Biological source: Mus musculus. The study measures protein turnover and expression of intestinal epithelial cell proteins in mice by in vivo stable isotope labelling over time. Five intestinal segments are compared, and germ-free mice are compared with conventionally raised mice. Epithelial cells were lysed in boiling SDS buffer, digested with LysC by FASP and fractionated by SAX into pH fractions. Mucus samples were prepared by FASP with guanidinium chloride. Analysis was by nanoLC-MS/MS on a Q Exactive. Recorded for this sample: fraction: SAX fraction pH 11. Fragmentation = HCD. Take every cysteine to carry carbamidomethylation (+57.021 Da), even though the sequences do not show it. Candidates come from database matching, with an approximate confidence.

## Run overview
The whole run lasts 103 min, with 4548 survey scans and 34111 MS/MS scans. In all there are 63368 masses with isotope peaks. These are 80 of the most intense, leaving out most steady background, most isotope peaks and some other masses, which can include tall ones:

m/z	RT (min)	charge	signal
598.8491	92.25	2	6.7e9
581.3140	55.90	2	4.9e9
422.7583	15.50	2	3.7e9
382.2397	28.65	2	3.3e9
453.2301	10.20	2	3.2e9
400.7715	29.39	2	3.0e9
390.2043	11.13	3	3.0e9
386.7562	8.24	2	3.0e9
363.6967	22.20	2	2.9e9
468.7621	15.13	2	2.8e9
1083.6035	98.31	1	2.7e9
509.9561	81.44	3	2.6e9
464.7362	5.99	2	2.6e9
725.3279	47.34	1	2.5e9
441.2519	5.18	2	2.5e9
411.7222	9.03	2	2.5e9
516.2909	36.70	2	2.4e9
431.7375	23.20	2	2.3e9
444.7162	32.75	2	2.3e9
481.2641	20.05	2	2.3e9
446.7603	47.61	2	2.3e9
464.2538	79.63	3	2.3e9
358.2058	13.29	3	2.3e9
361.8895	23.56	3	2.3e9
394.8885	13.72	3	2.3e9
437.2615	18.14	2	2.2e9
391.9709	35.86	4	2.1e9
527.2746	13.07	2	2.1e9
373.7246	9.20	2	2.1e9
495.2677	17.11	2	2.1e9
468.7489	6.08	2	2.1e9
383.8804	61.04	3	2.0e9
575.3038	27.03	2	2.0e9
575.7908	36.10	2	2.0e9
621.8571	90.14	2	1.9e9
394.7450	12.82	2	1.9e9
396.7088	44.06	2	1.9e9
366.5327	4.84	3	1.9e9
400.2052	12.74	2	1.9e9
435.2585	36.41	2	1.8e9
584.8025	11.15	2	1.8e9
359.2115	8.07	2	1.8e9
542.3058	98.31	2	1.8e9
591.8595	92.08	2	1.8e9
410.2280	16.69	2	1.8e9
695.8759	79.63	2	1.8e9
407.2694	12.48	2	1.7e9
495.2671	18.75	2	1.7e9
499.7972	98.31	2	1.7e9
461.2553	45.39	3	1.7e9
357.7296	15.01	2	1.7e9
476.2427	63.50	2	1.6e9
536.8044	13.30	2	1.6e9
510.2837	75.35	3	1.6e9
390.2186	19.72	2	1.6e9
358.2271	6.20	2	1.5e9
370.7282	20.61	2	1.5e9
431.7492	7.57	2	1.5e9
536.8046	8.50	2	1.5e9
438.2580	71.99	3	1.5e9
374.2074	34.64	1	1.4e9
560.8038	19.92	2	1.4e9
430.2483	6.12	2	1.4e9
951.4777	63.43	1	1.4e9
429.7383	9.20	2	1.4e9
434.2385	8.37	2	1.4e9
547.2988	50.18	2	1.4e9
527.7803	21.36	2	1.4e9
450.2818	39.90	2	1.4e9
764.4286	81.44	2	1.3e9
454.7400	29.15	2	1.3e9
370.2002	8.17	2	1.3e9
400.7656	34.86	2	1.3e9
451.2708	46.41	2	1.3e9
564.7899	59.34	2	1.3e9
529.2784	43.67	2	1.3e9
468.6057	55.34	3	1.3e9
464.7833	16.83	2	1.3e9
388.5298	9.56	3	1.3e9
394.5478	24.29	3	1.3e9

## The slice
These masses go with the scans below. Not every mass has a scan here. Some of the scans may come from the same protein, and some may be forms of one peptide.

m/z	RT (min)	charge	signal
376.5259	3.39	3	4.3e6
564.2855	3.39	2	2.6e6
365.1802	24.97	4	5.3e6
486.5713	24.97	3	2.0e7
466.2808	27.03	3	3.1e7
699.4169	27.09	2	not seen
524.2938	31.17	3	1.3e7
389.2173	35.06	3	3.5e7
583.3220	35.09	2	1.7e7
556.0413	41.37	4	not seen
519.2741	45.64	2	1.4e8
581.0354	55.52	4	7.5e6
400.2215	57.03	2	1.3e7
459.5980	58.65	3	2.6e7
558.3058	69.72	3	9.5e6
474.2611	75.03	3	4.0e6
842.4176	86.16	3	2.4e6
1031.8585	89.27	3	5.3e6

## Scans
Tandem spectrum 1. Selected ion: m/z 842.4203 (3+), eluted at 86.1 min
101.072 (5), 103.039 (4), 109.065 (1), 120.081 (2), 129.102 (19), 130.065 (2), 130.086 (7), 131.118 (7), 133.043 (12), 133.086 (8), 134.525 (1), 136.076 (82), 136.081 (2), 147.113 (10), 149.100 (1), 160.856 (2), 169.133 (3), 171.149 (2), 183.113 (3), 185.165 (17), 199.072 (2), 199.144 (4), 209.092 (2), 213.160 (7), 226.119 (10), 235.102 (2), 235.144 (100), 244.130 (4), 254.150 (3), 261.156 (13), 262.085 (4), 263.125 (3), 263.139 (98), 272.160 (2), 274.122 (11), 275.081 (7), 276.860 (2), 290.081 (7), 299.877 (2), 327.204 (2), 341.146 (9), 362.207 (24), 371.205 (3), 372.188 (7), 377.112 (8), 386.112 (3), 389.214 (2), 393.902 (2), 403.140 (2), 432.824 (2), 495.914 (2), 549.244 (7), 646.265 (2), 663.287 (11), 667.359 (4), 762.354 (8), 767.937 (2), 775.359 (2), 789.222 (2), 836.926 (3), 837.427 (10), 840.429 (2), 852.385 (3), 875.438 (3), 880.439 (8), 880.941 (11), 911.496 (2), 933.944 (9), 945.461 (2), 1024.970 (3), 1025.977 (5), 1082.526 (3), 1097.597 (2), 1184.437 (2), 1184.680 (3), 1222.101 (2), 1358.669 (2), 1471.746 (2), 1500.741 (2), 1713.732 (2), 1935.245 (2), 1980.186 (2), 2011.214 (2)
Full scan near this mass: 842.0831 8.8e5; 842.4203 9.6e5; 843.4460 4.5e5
Candidates: no peptide assigned

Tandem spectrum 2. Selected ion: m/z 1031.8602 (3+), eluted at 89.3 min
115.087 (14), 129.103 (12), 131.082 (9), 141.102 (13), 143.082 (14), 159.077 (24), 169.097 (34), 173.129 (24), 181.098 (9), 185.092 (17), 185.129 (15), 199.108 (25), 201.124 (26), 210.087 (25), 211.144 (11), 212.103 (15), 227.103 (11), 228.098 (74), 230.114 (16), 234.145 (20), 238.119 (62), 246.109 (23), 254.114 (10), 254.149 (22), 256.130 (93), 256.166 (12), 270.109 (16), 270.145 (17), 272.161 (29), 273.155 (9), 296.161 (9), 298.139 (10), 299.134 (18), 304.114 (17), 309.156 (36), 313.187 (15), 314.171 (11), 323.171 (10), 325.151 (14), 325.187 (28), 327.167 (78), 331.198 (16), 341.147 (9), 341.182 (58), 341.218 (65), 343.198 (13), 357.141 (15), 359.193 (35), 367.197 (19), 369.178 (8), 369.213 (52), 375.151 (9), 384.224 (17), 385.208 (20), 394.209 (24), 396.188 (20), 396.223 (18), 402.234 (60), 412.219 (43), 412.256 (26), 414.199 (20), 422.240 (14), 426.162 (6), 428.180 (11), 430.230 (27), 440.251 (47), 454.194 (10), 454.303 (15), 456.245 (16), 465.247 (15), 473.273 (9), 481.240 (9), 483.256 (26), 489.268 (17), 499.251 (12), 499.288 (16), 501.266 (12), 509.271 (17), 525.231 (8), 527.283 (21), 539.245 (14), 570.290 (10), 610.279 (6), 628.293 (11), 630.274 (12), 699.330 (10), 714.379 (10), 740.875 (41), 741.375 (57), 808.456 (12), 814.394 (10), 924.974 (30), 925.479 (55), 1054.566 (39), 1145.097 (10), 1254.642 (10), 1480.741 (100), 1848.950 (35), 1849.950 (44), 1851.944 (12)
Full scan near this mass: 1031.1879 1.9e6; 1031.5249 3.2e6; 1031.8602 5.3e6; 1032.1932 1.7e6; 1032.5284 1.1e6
Candidates:
1. ASSLAASESPASALPTGIPEAEPRSPQSPASK picked at isotope +2, high
Source protein: NHS-like protein 3 (Nhsl3, A2A7S8)
Peak identities: 234.145 -> y2, 402.234 -> y4, 489.268 -> y5, 714.379 -> y7, 1054.566 -> y10, 1254.642 -> y12, 1480.741 -> y14, 740.875 -> y14++, 1848.950 -> y18, 924.974 -> y18++, 159.077 -> b2, 246.109 -> b3, 359.193 -> b4, 430.230 -> b5, 501.266 -> b6, 129.103 -> y1-H2O, 384.224 -> y4-H2O, 385.208 -> y4-NH3, 228.098 -> b3-H2O, 341.182 -> b4-H2O, 412.219 -> b5-H2O, 483.256 -> b6-H2O, 570.290 -> b7-H2O, 699.330 -> b8-H2O, 131.082 -> a2, 331.198 -> a4, 473.273 -> a6, 212.103 -> int(AAS-H2O), 230.114 -> int(AAS), 238.119 -> int(SPA-H2O), 254.149 -> int(SLA-H2O), 256.130 -> int(SPA), 256.166 -> int(LAA), 272.161 -> int(SLA), 298.139 -> int(PEA), 304.114 -> int(SES), 327.167 -> int(PASA), 343.198 -> int(SLAA), 369.213 -> int(SALP), 375.151 -> int(ASES), 440.251 -> int(PASAL), 481.240 -> int(PQSPA), 741.375 -> y14++ iso1, 925.479 -> y18++ iso1, 1849.950 -> y18 iso1

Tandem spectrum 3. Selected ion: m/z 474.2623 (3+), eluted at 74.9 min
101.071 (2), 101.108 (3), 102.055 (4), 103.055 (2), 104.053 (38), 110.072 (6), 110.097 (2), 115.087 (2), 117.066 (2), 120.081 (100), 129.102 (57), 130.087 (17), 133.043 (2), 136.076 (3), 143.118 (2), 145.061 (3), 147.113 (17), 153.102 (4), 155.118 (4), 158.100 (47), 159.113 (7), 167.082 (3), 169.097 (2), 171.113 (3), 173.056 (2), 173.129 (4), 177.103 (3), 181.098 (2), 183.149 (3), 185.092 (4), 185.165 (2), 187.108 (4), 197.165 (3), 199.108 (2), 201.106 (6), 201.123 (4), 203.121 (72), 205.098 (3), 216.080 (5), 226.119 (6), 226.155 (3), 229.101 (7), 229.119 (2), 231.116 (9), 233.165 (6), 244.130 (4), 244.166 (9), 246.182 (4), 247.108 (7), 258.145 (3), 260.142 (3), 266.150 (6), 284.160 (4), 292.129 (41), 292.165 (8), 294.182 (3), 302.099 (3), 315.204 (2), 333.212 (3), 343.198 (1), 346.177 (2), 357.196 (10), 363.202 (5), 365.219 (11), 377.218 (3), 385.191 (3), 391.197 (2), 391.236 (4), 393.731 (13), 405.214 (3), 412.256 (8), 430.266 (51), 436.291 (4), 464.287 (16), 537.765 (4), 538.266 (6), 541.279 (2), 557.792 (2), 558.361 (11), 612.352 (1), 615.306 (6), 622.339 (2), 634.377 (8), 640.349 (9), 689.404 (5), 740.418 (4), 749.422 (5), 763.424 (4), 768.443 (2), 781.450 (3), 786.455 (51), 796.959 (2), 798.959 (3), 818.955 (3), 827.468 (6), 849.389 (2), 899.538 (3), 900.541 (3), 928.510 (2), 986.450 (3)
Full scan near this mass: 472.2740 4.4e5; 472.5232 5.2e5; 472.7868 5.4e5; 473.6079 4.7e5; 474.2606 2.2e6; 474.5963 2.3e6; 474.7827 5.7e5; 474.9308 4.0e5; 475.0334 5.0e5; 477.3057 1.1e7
Candidates:
1. MVSGFIPMKPSVK, very high
Source protein: Pregnancy zone protein (Pzp, Q61838)
Peak identities: 147.113 -> y1, 246.182 -> y2, 333.212 -> y3, 430.266 -> y4, 558.361 -> y5, 689.404 -> y6, 786.455 -> y7, 393.731 -> y7++, 899.538 -> y8, 231.116 -> b2, 129.102 -> y1-H2O, 130.087 -> y1-NH3, 315.204 -> y3-H2O, 412.256 -> y4-H2O, 768.443 -> y7-H2O, 203.121 -> a2, 117.066 -> int(SG-CO), 145.061 -> int(SG), 159.113 -> int(VS-CO), 167.082 -> int(PS-H2O), 169.097 -> int(VS-H2O), 177.103 -> int(GF-CO), 185.092 -> int(PS), 187.108 -> int(VS), 201.106 -> int(PM-CO), 205.098 -> int(GF), 226.119 -> int(VSG-H2O), 226.155 -> int(KP), 229.101 -> int(PM), 244.130 -> int(VSG), 260.142 -> int(MK), 266.150 -> int(PSV-H2O), 284.160 -> int(PSV), 292.129 -> int(SGF), 357.196 -> int(PMK), 391.197 -> int(VSGF), 405.214 -> int(SGFI), 541.279 -> int(PMKPS), 640.349 -> int(PMKPSV), 101.108 -> imm. K, 104.053 -> imm. M, 120.081 -> imm. F, 900.541 -> y8 iso1

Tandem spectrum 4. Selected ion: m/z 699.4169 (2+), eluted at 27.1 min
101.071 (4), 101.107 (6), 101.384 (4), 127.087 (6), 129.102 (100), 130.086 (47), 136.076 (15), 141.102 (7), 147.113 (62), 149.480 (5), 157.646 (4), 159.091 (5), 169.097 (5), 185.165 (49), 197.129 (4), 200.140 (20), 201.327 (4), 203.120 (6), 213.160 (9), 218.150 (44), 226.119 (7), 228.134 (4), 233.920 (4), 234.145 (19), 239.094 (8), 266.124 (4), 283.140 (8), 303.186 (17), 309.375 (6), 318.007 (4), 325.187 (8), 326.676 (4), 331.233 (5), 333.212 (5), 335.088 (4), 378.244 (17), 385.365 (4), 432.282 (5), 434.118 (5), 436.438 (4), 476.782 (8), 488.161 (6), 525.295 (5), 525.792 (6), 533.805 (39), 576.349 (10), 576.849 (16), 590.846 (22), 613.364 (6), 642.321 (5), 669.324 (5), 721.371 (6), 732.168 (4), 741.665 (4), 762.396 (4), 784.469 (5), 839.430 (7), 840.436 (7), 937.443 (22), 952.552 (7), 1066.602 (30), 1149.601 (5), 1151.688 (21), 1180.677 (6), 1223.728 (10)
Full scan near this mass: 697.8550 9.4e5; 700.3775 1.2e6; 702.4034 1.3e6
Candidates:
1. KVGIRETPANLAK picked at isotope +1, moderate
Source protein: Phenylalanine--tRNA ligase beta subunit (Farsb, Q9WUA2), if the peptide is right
Peak identities: 147.113 -> y1, 218.150 -> y2, 331.233 -> y3, 613.364 -> y6, 784.469 -> b7, 952.552 -> b9, 476.782 -> b9++, 1066.602 -> b10, 533.805 -> b10++, 129.102 -> y1-H2O, 130.086 -> y1-NH3, 200.140 -> y2-H2O, 333.212 -> b6-H2O++, 525.295 -> b10-NH3++, 101.107 -> a1, 283.140 -> int(PAN)

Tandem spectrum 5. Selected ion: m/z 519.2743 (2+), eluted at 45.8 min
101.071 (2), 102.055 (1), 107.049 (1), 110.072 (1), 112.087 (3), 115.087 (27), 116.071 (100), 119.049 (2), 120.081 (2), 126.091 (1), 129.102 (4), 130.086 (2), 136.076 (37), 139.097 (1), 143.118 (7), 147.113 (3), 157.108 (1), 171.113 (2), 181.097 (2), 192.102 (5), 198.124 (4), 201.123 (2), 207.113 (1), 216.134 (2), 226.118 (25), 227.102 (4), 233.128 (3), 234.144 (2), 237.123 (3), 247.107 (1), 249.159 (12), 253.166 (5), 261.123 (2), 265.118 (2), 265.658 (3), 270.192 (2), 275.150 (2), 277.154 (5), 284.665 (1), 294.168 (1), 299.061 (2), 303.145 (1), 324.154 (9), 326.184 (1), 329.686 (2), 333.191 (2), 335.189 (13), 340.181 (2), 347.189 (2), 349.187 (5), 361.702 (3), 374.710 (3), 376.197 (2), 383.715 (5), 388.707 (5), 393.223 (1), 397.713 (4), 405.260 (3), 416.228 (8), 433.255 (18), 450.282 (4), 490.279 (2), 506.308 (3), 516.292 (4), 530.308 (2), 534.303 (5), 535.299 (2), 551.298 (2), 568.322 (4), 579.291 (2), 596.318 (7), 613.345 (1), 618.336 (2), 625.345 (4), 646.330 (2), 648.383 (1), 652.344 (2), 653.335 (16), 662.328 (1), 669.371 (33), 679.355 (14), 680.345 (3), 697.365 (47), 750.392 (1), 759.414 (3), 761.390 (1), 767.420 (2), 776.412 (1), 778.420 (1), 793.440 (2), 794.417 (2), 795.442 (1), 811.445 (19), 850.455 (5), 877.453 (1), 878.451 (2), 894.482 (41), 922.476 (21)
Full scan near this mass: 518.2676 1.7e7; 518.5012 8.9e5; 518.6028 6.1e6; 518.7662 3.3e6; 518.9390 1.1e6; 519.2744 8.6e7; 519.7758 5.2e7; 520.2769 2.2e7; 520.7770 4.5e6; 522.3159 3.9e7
Candidates:
1. YLRYTPQP, very high
Source protein: Peroxiredoxin-6 (Prdx6, O08709)
Peak identities: 116.071 -> y1, 761.390 -> y6, 277.154 -> b2, 433.255 -> b3, 596.318 -> b4, 697.365 -> b5, 349.187 -> b5++, 794.417 -> b6, 397.713 -> b6++, 922.476 -> b7, 226.118 -> y2-H2O, 227.102 -> y2-NH3, 324.154 -> y3-NH3, 416.228 -> b3-NH3, 579.291 -> b4-NH3, 679.355 -> b5-H2O, 680.345 -> b5-NH3, 340.181 -> b5-H2O++, 776.412 -> b6-H2O, 388.707 -> b6-H2O++, 249.159 -> a2, 405.260 -> a3, 568.322 -> a4, 669.371 -> a5, 894.482 -> a7, 237.123 -> int(YT-CO), 247.107 -> int(YT-H2O), 265.118 -> int(YT), 270.192 -> int(LR), 534.303 -> int(LRYT), 101.071 -> imm. Q, 112.087 -> imm. R-NH3, 136.076 -> imm. Y

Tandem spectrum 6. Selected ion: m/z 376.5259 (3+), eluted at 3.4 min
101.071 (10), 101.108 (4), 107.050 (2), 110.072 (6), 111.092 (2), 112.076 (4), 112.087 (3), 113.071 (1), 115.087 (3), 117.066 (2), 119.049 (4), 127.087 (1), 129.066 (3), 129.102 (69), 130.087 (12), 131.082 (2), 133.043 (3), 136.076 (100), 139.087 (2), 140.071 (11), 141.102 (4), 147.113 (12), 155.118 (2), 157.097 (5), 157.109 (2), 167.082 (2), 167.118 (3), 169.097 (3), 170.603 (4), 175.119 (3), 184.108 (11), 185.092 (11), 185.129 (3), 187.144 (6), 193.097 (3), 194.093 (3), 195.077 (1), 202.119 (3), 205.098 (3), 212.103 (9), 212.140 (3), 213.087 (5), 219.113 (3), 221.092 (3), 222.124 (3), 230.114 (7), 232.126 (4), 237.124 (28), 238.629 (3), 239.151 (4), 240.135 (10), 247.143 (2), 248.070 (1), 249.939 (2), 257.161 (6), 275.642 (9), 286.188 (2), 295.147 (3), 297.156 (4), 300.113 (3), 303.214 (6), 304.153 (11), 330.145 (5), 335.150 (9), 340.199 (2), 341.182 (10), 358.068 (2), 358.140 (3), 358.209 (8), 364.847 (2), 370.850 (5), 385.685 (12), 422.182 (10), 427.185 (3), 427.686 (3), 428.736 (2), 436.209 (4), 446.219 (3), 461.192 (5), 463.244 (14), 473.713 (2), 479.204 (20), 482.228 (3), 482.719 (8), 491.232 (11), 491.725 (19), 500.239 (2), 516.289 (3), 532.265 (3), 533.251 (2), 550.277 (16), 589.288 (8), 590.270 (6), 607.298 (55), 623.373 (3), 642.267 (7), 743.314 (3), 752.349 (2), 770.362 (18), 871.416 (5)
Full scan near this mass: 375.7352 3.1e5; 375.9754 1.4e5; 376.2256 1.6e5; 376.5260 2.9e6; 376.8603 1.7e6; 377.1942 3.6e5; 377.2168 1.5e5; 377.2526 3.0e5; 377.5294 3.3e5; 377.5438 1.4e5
Candidates:
1. KQTYGSCRK, very high
Source protein: Serine beta-lactamase-like protein LACTB, mitochondrial (Lactb, Q9EP89)
Peak identities: 147.113 -> y1, 303.214 -> y2, 463.244 -> y3, 232.126 -> y3++, 550.277 -> y4, 275.642 -> y4++, 607.298 -> y5, 304.153 -> y5++, 770.362 -> y6, 385.685 -> y6++, 871.416 -> y7, 436.209 -> y7++, 500.239 -> y8++, 257.161 -> b2, 358.209 -> b3, 491.232 -> b8++, 129.102 -> y1-H2O, 130.087 -> y1-NH3, 286.188 -> y2-NH3, 446.219 -> y3-NH3, 532.265 -> y4-H2O, 533.251 -> y4-NH3, 589.288 -> y5-H2O, 590.270 -> y5-NH3, 295.147 -> y5-H2O++, 752.349 -> y6-H2O, 491.725 -> y8-NH3++, 239.151 -> b2-H2O, 240.135 -> b2-NH3, 340.199 -> b3-H2O, 341.182 -> b3-NH3, 170.603 -> b3-H2O++, 482.228 -> b8-H2O++, 482.719 -> b8-NH3++, 101.108 -> a1, 370.850 -> precursor-NH3+++, 193.097 -> int(YG-CO), 202.119 -> int(QT-CO), 212.103 -> int(QT-H2O), 221.092 -> int(YG), 230.114 -> int(QT), 248.070 -> int(SC), 461.192 -> int(GSCR), 101.071 -> imm. Q, 112.087 -> imm. R-NH3, 133.043 -> imm. C(cam), 136.076 -> imm. Y

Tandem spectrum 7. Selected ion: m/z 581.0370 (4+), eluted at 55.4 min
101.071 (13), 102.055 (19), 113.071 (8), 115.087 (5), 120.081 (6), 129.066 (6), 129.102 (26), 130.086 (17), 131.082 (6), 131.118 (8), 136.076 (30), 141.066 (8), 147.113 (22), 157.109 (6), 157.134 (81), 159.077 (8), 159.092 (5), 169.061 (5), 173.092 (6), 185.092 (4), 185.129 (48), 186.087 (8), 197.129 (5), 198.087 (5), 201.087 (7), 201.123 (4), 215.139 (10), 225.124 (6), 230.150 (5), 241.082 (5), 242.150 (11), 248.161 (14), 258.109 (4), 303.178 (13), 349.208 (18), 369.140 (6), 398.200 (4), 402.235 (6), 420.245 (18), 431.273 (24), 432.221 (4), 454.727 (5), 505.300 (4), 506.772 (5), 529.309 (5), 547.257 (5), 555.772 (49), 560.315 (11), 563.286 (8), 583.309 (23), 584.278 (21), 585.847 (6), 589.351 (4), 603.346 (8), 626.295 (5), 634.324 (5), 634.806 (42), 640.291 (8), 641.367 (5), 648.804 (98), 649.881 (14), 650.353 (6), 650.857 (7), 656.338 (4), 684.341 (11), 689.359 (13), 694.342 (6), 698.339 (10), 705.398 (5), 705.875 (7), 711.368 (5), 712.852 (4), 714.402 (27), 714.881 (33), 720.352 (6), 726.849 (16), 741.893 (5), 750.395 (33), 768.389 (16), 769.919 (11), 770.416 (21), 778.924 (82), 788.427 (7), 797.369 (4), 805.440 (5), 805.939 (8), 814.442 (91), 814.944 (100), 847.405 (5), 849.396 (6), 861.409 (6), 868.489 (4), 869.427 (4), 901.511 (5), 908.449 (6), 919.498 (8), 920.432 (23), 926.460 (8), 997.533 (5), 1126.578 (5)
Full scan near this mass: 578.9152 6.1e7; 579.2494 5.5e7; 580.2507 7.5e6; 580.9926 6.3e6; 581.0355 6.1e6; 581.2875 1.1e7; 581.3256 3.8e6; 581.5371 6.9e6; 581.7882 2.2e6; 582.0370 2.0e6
Candidates:
1. RYTMSRSLDGEVGTGQYATTK, very high
Source protein: Isoform 7 of Band 4.1-like protein 3 (Epb41l3, Q9WV92-7) (or a close relative)
Peak identities: 147.113 -> y1, 248.161 -> y2, 349.208 -> y3, 420.245 -> y4, 583.309 -> y5, 711.368 -> y6, 768.389 -> y7, 926.460 -> y9, 720.352 -> y14++, 398.200 -> b6++, 555.772 -> b9++, 584.278 -> b10++, 648.804 -> b11++, 698.339 -> b12++, 726.849 -> b13++, 129.102 -> y1-H2O, 130.086 -> y1-NH3, 230.150 -> y2-H2O, 402.235 -> y4-H2O, 694.342 -> y6-NH3, 908.449 -> y9-H2O, 454.727 -> y9-H2O++, 547.257 -> b9-NH3++, 640.291 -> b11-NH3++, 797.369 -> b15-NH3++, 101.071 -> imm. Q, 102.055 -> imm. E, 136.076 -> imm. Y

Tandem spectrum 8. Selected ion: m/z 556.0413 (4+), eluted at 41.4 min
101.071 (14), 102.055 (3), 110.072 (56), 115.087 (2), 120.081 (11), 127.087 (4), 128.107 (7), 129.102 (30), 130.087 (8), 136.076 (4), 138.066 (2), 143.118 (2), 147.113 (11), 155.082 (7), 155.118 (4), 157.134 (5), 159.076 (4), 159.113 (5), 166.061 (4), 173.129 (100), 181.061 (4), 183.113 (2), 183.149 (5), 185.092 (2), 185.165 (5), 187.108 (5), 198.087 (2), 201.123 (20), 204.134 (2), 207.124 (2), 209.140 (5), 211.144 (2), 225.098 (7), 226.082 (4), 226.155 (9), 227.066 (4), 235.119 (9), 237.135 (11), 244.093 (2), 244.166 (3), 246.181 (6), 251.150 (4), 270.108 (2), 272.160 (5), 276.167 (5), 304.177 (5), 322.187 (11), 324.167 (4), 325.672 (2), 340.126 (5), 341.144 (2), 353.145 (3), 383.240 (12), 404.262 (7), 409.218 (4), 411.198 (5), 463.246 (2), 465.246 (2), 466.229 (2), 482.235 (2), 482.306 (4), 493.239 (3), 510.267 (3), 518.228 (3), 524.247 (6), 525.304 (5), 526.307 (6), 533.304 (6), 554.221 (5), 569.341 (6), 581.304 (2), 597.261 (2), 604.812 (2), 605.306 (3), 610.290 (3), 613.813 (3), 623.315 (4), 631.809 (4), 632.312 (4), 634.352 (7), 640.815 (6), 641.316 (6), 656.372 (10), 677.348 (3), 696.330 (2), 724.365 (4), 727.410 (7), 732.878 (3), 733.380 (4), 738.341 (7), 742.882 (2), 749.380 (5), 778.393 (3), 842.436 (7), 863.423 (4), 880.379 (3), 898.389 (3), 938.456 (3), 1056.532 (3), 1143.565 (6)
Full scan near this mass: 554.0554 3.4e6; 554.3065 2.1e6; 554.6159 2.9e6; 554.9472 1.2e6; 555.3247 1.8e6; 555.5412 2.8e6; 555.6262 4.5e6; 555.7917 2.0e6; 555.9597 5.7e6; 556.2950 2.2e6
Candidates: unidentified
Part of the spectrum fits: TVAIHSDVDASSVHVK (3+), giving 147.113 -> y1, 201.123 -> b2, 246.181 -> y2, 272.160 -> b3, 383.240 -> y3, 482.306 -> y4, 569.341 -> y5, 656.372 -> y6, 724.365 -> b7, 727.410 -> y7, 842.436 -> y8, 938.456 -> b9, 1056.532 -> y10, 1143.565 -> y11

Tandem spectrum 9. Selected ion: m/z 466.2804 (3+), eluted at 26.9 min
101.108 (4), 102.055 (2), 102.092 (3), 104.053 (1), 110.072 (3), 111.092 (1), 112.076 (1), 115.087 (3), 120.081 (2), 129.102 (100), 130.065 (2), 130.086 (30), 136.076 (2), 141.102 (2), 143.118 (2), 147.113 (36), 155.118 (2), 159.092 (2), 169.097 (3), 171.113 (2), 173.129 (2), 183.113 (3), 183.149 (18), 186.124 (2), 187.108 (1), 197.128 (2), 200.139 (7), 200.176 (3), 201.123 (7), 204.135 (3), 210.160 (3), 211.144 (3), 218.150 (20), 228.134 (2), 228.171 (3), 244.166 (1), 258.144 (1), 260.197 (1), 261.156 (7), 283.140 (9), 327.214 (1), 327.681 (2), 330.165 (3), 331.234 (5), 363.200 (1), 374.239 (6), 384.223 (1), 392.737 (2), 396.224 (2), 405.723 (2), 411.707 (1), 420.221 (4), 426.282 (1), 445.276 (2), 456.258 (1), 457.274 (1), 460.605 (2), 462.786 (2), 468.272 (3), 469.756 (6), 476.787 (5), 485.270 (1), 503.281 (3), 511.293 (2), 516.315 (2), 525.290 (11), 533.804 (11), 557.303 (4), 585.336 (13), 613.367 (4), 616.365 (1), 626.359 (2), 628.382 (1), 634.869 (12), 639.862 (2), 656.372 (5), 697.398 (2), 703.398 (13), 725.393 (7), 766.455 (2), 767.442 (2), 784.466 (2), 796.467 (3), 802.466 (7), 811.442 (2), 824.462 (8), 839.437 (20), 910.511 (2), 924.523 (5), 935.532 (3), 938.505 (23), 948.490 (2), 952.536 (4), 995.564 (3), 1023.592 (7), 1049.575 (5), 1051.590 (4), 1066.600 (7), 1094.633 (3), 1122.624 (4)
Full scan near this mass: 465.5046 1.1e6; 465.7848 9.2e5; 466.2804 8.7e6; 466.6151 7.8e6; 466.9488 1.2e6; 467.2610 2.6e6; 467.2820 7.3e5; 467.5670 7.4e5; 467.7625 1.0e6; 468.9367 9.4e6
Candidates:
1. KVGIRETPANLAK, very high
Source protein: Phenylalanine--tRNA ligase beta subunit (Farsb, Q9WUA2)
Peak identities: 147.113 -> y1, 218.150 -> y2, 331.234 -> y3, 445.276 -> y4, 516.315 -> y5, 613.367 -> y6, 585.336 -> y11++, 634.869 -> y12++, 228.171 -> b2, 784.466 -> b7, 392.737 -> b7++, 476.787 -> b9++, 1066.600 -> b10, 533.804 -> b10++, 129.102 -> y1-H2O, 130.086 -> y1-NH3, 200.139 -> y2-H2O, 201.123 -> y2-NH3, 1094.633 -> y10-H2O, 626.359 -> y12-NH3++, 210.160 -> b2-H2O, 211.144 -> b2-NH3, 766.455 -> b7-H2O, 767.442 -> b7-NH3, 384.223 -> b7-NH3++, 935.532 -> b9-NH3, 468.272 -> b9-NH3++, 1049.575 -> b10-NH3, 525.290 -> b10-NH3++, 101.108 -> a1, 200.176 -> a2, 460.605 -> precursor-NH3+++, 283.140 -> int(PAN), 327.214 -> int(GIR), 396.224 -> int(PANL), 426.282 -> int(VGIR), 456.258 -> int(GIRE), 102.055 -> imm. E

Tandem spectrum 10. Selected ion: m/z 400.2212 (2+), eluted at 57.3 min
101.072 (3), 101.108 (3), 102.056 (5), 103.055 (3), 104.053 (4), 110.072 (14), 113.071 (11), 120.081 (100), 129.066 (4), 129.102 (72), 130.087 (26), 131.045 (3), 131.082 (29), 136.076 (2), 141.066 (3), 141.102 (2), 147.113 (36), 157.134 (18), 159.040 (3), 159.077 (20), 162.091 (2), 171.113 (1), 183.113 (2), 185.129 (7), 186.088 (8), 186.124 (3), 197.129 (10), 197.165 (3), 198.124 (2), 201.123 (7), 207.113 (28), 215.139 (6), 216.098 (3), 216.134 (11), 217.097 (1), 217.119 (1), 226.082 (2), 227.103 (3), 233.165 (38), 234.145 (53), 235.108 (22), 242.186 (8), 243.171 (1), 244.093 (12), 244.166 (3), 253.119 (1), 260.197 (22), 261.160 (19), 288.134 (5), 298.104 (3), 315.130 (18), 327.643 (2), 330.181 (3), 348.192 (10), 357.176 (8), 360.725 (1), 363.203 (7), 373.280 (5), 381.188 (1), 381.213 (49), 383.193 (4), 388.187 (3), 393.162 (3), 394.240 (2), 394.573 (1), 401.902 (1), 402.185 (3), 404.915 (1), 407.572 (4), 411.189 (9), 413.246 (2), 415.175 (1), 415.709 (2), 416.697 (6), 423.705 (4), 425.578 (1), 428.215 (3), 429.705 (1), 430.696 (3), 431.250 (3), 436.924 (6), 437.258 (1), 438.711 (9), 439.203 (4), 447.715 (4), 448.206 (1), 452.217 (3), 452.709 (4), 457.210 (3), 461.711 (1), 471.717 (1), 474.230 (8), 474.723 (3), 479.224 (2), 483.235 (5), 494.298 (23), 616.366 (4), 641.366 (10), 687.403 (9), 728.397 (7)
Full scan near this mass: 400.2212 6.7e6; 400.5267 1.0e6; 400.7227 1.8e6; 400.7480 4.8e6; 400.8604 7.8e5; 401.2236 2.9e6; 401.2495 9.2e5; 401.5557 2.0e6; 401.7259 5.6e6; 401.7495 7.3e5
Candidates:
1. ASFIFSK, very high
Source protein: NHS-like protein 3 (Nhsl3, A2A7S8)
Peak identities: 147.113 -> y1, 234.145 -> y2, 381.213 -> y3, 494.298 -> y4, 641.366 -> y5, 728.397 -> y6, 159.077 -> b2, 129.102 -> y1-H2O, 130.087 -> y1-NH3, 216.134 -> y2-H2O, 217.119 -> y2-NH3, 363.203 -> y3-H2O, 141.066 -> b2-H2O, 288.134 -> b3-H2O, 131.082 -> a2, 207.113 -> int(SF-CO), 217.097 -> int(SF-H2O), 233.165 -> int(FI-CO), 235.108 -> int(SF), 261.160 -> int(FI), 330.181 -> int(SFI-H2O), 348.192 -> int(SFI), 101.108 -> imm. K, 120.081 -> imm. F

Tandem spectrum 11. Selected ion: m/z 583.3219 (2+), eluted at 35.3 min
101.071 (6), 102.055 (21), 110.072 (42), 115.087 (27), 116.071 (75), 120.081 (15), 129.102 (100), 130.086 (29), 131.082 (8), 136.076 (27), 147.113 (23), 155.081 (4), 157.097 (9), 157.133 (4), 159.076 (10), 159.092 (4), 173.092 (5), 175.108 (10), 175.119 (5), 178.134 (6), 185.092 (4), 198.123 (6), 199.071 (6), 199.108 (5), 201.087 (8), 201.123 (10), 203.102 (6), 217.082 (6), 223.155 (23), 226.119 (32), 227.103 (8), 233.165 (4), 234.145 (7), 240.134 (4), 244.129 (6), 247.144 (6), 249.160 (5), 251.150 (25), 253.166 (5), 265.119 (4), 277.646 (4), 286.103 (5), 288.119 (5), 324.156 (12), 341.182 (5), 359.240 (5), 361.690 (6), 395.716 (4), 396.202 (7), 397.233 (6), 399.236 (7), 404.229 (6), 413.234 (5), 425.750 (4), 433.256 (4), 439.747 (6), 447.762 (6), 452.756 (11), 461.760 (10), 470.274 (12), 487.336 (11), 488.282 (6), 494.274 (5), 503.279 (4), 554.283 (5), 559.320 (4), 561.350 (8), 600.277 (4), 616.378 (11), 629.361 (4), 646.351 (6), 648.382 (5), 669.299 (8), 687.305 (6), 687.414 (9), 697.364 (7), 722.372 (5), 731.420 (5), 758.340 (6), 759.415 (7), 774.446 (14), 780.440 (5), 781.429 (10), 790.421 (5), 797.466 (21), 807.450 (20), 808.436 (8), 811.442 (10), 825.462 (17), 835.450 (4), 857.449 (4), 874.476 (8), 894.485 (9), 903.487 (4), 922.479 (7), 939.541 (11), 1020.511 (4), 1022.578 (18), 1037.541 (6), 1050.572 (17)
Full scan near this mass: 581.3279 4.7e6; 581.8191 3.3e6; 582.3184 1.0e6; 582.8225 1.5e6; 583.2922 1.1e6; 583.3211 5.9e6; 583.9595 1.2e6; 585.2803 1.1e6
Relative to scan 5, the neutral mass is about 128.10 Da heavier. Recurring here: that scan's y1. Moved by the same mass, divided by the ion's charge: scan 5's b3 to 561.350 (b4 here), b5 to 825.462 (b6 here), b5++ to 413.234 (b6++ here), b6++ to 461.760 (b7++ here), b7 to 1050.572 (b8 here).
Candidates:
1. KYLRYTPQP, very high
Source protein: Peroxiredoxin-6 (Prdx6, O08709)
Peak identities: 116.071 -> y1, 244.129 -> y2, 341.182 -> y3, 874.476 -> y7, 1037.541 -> y8, 561.350 -> b4, 825.462 -> b6, 413.234 -> b6++, 461.760 -> b7++, 1050.572 -> b8, 226.119 -> y2-H2O, 227.103 -> y2-NH3, 324.156 -> y3-NH3, 857.449 -> y7-NH3, 1020.511 -> y8-NH3, 807.450 -> b6-H2O, 808.436 -> b6-NH3, 404.229 -> b6-H2O++, 452.756 -> b7-H2O++, 797.466 -> a6, 1022.578 -> a8, 433.256 -> int(YLR), 101.071 -> imm. Q, 136.076 -> imm. Y

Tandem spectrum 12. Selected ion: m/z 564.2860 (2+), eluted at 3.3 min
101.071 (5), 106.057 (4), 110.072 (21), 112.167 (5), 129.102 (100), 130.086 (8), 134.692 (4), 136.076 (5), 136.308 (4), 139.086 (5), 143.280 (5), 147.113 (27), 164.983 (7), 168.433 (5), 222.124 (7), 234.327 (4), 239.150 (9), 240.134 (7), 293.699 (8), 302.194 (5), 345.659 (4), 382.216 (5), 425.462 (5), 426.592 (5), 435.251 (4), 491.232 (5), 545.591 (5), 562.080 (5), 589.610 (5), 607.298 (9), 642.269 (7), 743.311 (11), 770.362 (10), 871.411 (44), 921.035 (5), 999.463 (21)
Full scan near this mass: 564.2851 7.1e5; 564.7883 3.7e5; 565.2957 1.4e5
Same neutral mass as scan 6, in a different charge state and at about the same time. Recurring here: that scan's b8++, y1, y5, y6 and y7.
Candidates:
1. KQTYGSCRK, very high
Source protein: Serine beta-lactamase-like protein LACTB, mitochondrial (Lactb, Q9EP89)
Peak identities: 147.113 -> y1, 607.298 -> y5, 770.362 -> y6, 871.411 -> y7, 999.463 -> y8, 491.232 -> b8++, 129.102 -> y1-H2O, 130.086 -> y1-NH3, 239.150 -> b2-H2O, 240.134 -> b2-NH3, 101.071 -> imm. Q, 136.076 -> imm. Y

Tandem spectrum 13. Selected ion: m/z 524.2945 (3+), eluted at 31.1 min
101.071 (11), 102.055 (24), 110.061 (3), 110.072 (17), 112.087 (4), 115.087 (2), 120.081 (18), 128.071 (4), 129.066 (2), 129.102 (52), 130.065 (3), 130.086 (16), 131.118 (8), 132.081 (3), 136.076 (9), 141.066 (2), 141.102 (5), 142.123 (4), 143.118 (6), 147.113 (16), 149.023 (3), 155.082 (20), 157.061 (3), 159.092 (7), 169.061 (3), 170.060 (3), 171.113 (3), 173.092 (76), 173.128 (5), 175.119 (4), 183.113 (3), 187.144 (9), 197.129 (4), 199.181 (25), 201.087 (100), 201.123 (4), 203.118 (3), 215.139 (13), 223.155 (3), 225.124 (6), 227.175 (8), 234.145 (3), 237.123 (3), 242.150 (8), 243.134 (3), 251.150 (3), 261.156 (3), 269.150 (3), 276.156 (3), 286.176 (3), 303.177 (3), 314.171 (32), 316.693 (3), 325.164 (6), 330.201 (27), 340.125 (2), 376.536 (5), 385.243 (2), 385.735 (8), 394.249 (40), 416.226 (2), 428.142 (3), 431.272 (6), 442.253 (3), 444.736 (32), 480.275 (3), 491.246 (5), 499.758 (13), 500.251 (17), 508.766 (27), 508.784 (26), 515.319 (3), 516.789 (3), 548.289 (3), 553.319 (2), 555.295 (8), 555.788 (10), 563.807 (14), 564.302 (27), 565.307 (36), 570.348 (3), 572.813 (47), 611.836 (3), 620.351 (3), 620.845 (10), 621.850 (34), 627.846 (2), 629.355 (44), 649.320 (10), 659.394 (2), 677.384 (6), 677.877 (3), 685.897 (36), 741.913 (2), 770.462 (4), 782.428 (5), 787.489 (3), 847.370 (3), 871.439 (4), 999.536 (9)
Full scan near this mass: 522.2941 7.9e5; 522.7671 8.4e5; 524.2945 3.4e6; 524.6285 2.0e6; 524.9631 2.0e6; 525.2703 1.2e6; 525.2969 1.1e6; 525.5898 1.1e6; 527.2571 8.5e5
Candidates:
1. AELLQGGDSLRQRK, very high
Source protein: Vesicle transport protein SEC20 (Bnip1, Q6QD59)
Peak identities: 147.113 -> y1, 431.272 -> y3, 787.489 -> y6, 394.249 -> y6++, 480.275 -> y8++, 508.784 -> y9++, 572.813 -> y10++, 629.355 -> y11++, 685.897 -> y12++, 201.087 -> b2, 314.171 -> b3, 129.102 -> y1-H2O, 130.086 -> y1-NH3, 570.348 -> y4-NH3, 770.462 -> y6-NH3, 385.243 -> y6-H2O++, 385.735 -> y6-NH3++, 999.536 -> y9-NH3, 563.807 -> y10-H2O++, 564.302 -> y10-NH3++, 620.351 -> y11-H2O++, 620.845 -> y11-NH3++, 677.384 -> y12-NH3++, 173.092 -> a2, 286.176 -> a3, 173.128 -> int(SL-CO), 183.113 -> int(SL-H2O), 199.181 -> int(LL-CO), 201.123 -> int(SL), 215.139 -> int(EL-CO), 225.124 -> int(EL-H2O), 227.175 -> int(LL), 242.150 -> int(LQ), 243.134 -> int(EL), 101.071 -> imm. Q, 102.055 -> imm. E, 112.087 -> imm. R-NH3

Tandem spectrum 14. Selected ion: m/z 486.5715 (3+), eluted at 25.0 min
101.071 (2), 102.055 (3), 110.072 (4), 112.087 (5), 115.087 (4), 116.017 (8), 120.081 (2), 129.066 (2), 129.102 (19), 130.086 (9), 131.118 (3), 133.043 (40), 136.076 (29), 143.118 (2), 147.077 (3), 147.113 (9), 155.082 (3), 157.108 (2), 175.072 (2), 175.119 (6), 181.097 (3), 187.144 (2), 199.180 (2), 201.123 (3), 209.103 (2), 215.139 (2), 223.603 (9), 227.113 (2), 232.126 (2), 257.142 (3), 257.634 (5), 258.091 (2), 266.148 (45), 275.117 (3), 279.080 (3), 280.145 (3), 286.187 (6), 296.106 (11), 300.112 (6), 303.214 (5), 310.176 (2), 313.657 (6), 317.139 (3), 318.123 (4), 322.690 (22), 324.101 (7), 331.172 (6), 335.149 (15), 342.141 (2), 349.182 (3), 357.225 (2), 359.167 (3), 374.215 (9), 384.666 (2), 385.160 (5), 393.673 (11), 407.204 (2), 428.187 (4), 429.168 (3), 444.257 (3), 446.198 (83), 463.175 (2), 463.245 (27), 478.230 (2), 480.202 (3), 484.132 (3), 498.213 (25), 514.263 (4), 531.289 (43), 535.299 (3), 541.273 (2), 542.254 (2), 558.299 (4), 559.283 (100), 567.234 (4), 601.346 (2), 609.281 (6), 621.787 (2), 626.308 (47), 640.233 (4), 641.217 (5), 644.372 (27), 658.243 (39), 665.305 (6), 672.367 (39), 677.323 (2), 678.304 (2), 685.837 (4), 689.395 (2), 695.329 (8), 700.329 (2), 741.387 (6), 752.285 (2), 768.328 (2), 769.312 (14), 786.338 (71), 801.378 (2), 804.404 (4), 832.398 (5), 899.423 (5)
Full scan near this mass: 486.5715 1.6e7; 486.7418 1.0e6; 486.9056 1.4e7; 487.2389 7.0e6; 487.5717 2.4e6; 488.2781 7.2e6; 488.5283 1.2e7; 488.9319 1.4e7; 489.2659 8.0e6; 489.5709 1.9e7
Candidates:
1. SSRDLICYCRK, very high
Source protein: Alpha-defensin 20 (Defa20, Q45VN2)
Peak identities: 147.113 -> y1, 303.214 -> y2, 463.245 -> y3, 232.126 -> y3++, 626.308 -> y4, 313.657 -> y4++, 786.338 -> y5, 393.673 -> y5++, 899.423 -> y6, 685.837 -> y10++, 175.072 -> b2, 331.172 -> b3, 446.198 -> b4, 223.603 -> b4++, 559.283 -> b5, 280.145 -> b5++, 672.367 -> b6, 832.398 -> b7, 129.102 -> y1-H2O, 130.086 -> y1-NH3, 286.187 -> y2-NH3, 609.281 -> y4-NH3, 769.312 -> y5-NH3, 385.160 -> y5-NH3++, 677.323 -> y10-NH3++, 428.187 -> b4-H2O, 429.168 -> b4-NH3, 541.273 -> b5-H2O, 542.254 -> b5-NH3, 147.077 -> a2, 531.289 -> a5, 644.372 -> a6, 804.404 -> a7, 296.106 -> int(CY-CO), 317.139 -> int(CR), 324.101 -> int(CY), 359.167 -> int(SRD), 480.202 -> int(YCR), 484.132 -> int(CYC), 640.233 -> int(CYCR), 112.087 -> imm. R-NH3, 133.043 -> imm. C(cam), 136.076 -> imm. Y

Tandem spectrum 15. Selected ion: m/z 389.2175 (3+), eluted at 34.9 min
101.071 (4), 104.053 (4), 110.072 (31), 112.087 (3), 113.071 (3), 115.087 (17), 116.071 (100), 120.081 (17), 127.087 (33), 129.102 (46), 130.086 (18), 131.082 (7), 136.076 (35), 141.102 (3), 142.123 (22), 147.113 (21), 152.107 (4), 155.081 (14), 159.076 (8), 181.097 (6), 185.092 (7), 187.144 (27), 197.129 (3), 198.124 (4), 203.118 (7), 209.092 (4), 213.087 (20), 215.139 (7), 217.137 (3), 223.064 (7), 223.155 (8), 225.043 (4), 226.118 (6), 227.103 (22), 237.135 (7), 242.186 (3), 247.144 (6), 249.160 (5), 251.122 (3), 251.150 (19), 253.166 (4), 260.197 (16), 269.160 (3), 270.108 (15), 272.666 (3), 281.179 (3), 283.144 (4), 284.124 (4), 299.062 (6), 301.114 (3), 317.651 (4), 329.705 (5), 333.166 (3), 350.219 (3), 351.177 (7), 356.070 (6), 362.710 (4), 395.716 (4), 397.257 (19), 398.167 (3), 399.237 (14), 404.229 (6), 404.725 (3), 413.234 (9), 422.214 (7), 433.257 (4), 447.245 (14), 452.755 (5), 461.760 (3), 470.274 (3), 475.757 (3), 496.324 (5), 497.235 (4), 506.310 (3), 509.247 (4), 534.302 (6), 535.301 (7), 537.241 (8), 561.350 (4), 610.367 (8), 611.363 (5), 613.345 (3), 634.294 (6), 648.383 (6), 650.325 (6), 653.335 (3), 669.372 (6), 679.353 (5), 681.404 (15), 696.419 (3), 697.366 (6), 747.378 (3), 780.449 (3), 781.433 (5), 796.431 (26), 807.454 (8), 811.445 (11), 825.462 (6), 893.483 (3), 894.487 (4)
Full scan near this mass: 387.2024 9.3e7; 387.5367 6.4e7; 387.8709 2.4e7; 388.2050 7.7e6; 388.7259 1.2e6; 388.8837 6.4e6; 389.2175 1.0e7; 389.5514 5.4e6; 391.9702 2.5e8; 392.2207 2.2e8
Candidates:
1. ITGPDANVHLK picked at isotope +1, high
2. KYLRYTPQP, very low
Source protein: AHNAK nucleoprotein (Ahnak, E9Q616)
Peak identities (top candidate): 147.113 -> y1, 260.197 -> y2, 397.257 -> y3, 496.324 -> y4, 610.367 -> y5, 681.404 -> y6, 796.431 -> y7, 893.483 -> y8, 447.245 -> y8++, 475.757 -> y9++, 215.139 -> b2, 129.102 -> y1-H2O, 130.086 -> y1-NH3, 242.186 -> y2-H2O, 197.129 -> b2-H2O, 187.144 -> a2, 270.108 -> int(GPD), 284.124 -> int(PDA), 301.114 -> int(DAN), 350.219 -> int(VHL), 351.177 -> int(NVH), 398.167 -> int(PDAN), 422.214 -> int(ANVH), 497.235 -> int(PDANV), 634.294 -> int(PDANVH), 110.072 -> imm. H, 894.487 -> y8 iso1

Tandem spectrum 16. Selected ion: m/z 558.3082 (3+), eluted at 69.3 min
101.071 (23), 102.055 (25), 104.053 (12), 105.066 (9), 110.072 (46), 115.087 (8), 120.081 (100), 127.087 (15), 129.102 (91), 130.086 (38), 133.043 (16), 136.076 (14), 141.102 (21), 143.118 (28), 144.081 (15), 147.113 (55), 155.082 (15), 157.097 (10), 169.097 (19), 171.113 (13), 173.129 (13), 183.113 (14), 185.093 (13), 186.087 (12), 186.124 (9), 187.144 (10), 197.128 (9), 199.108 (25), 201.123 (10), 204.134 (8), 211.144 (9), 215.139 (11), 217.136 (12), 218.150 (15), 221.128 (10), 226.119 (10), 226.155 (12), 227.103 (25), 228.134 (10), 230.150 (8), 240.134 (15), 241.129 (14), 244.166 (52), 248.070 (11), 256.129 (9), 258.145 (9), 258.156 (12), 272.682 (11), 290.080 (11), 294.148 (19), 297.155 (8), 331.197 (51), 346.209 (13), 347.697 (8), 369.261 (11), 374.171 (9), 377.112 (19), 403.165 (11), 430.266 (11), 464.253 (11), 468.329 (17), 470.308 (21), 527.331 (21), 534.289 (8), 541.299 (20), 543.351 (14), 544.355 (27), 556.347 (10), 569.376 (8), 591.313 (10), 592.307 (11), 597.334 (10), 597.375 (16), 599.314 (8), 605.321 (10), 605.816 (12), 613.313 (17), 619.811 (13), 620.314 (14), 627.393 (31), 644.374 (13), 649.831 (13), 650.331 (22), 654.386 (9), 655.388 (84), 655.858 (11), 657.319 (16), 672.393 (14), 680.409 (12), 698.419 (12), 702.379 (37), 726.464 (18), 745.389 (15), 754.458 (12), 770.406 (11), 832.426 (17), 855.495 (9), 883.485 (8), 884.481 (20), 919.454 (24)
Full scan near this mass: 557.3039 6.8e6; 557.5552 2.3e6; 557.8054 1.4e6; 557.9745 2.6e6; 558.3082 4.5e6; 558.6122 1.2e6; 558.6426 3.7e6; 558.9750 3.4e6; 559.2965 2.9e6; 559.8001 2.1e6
Candidates:
1. TRVLGQVSCELVSPK, very high
Source protein: Exosome complex component RRP45 (Exosc9, Q9JHI7)
Peak identities: 147.113 -> y1, 244.166 -> y2, 331.197 -> y3, 430.266 -> y4, 543.351 -> y5, 672.393 -> y6, 832.426 -> y7, 919.454 -> y8, 258.156 -> b2, 470.308 -> b4, 527.331 -> b5, 655.388 -> b6, 754.458 -> b7, 129.102 -> y1-H2O, 130.086 -> y1-NH3, 226.155 -> y2-H2O, 157.097 -> y3-H2O++, 654.386 -> y6-H2O, 650.331 -> y12-NH3++, 241.129 -> b2-NH3, 627.393 -> a6, 726.464 -> a7, 369.261 -> int(RVL), 377.112 -> int(SCE), 403.165 -> int(CEL), 101.071 -> imm. Q, 102.055 -> imm. E, 133.043 -> imm. C(cam)

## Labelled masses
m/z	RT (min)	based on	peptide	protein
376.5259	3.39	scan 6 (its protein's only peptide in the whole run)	KQTYGSCRK	Lactb (rests on one peptide)
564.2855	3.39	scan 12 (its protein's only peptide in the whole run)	KQTYGSCRK	Lactb (rests on one peptide)
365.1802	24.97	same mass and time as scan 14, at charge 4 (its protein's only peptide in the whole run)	SSRDLICYCRK	Defa20 (rests on one peptide)
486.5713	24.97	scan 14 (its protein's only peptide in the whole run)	SSRDLICYCRK	Defa20 (rests on one peptide)
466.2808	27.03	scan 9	KVGIRETPANLAK	Farsb
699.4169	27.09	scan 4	KVGIRETPANLAK picked at isotope +1 (uncertain)	Farsb, if the peptide is right
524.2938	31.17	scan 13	AELLQGGDSLRQRK	Bnip1
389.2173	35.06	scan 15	ITGPDANVHLK picked at isotope +1	Ahnak
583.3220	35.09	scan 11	KYLRYTPQP	Prdx6
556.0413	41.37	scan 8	no label	-
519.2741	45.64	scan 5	YLRYTPQP	Prdx6
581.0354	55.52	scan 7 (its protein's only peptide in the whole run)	RYTMSRSLDGEVGTGQYATTK	Epb41l3 (or a close relative) (rests on one peptide)
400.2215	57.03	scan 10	ASFIFSK	Nhsl3
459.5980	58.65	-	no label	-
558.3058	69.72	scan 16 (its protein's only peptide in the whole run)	TRVLGQVSCELVSPK	Exosc9 (rests on one peptide)
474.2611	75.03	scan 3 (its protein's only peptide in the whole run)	MVSGFIPMKPSVK	Pzp (rests on one peptide)
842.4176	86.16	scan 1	no label	-
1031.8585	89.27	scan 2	ASSLAASESPASALPTGIPEAEPRSPQSPASK picked at isotope +2	Nhsl3

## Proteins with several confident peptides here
- Scans 2 and 10: 2 peptides of NHS-like protein 3 (Nhsl3, A2A7S8). These scans cover residues 859-897 of its 1013 residues.
- Scans 5 and 11: 2 peptides of Peroxiredoxin-6 (Prdx6, O08709). These scans cover residues 216-224 of its 224 residues.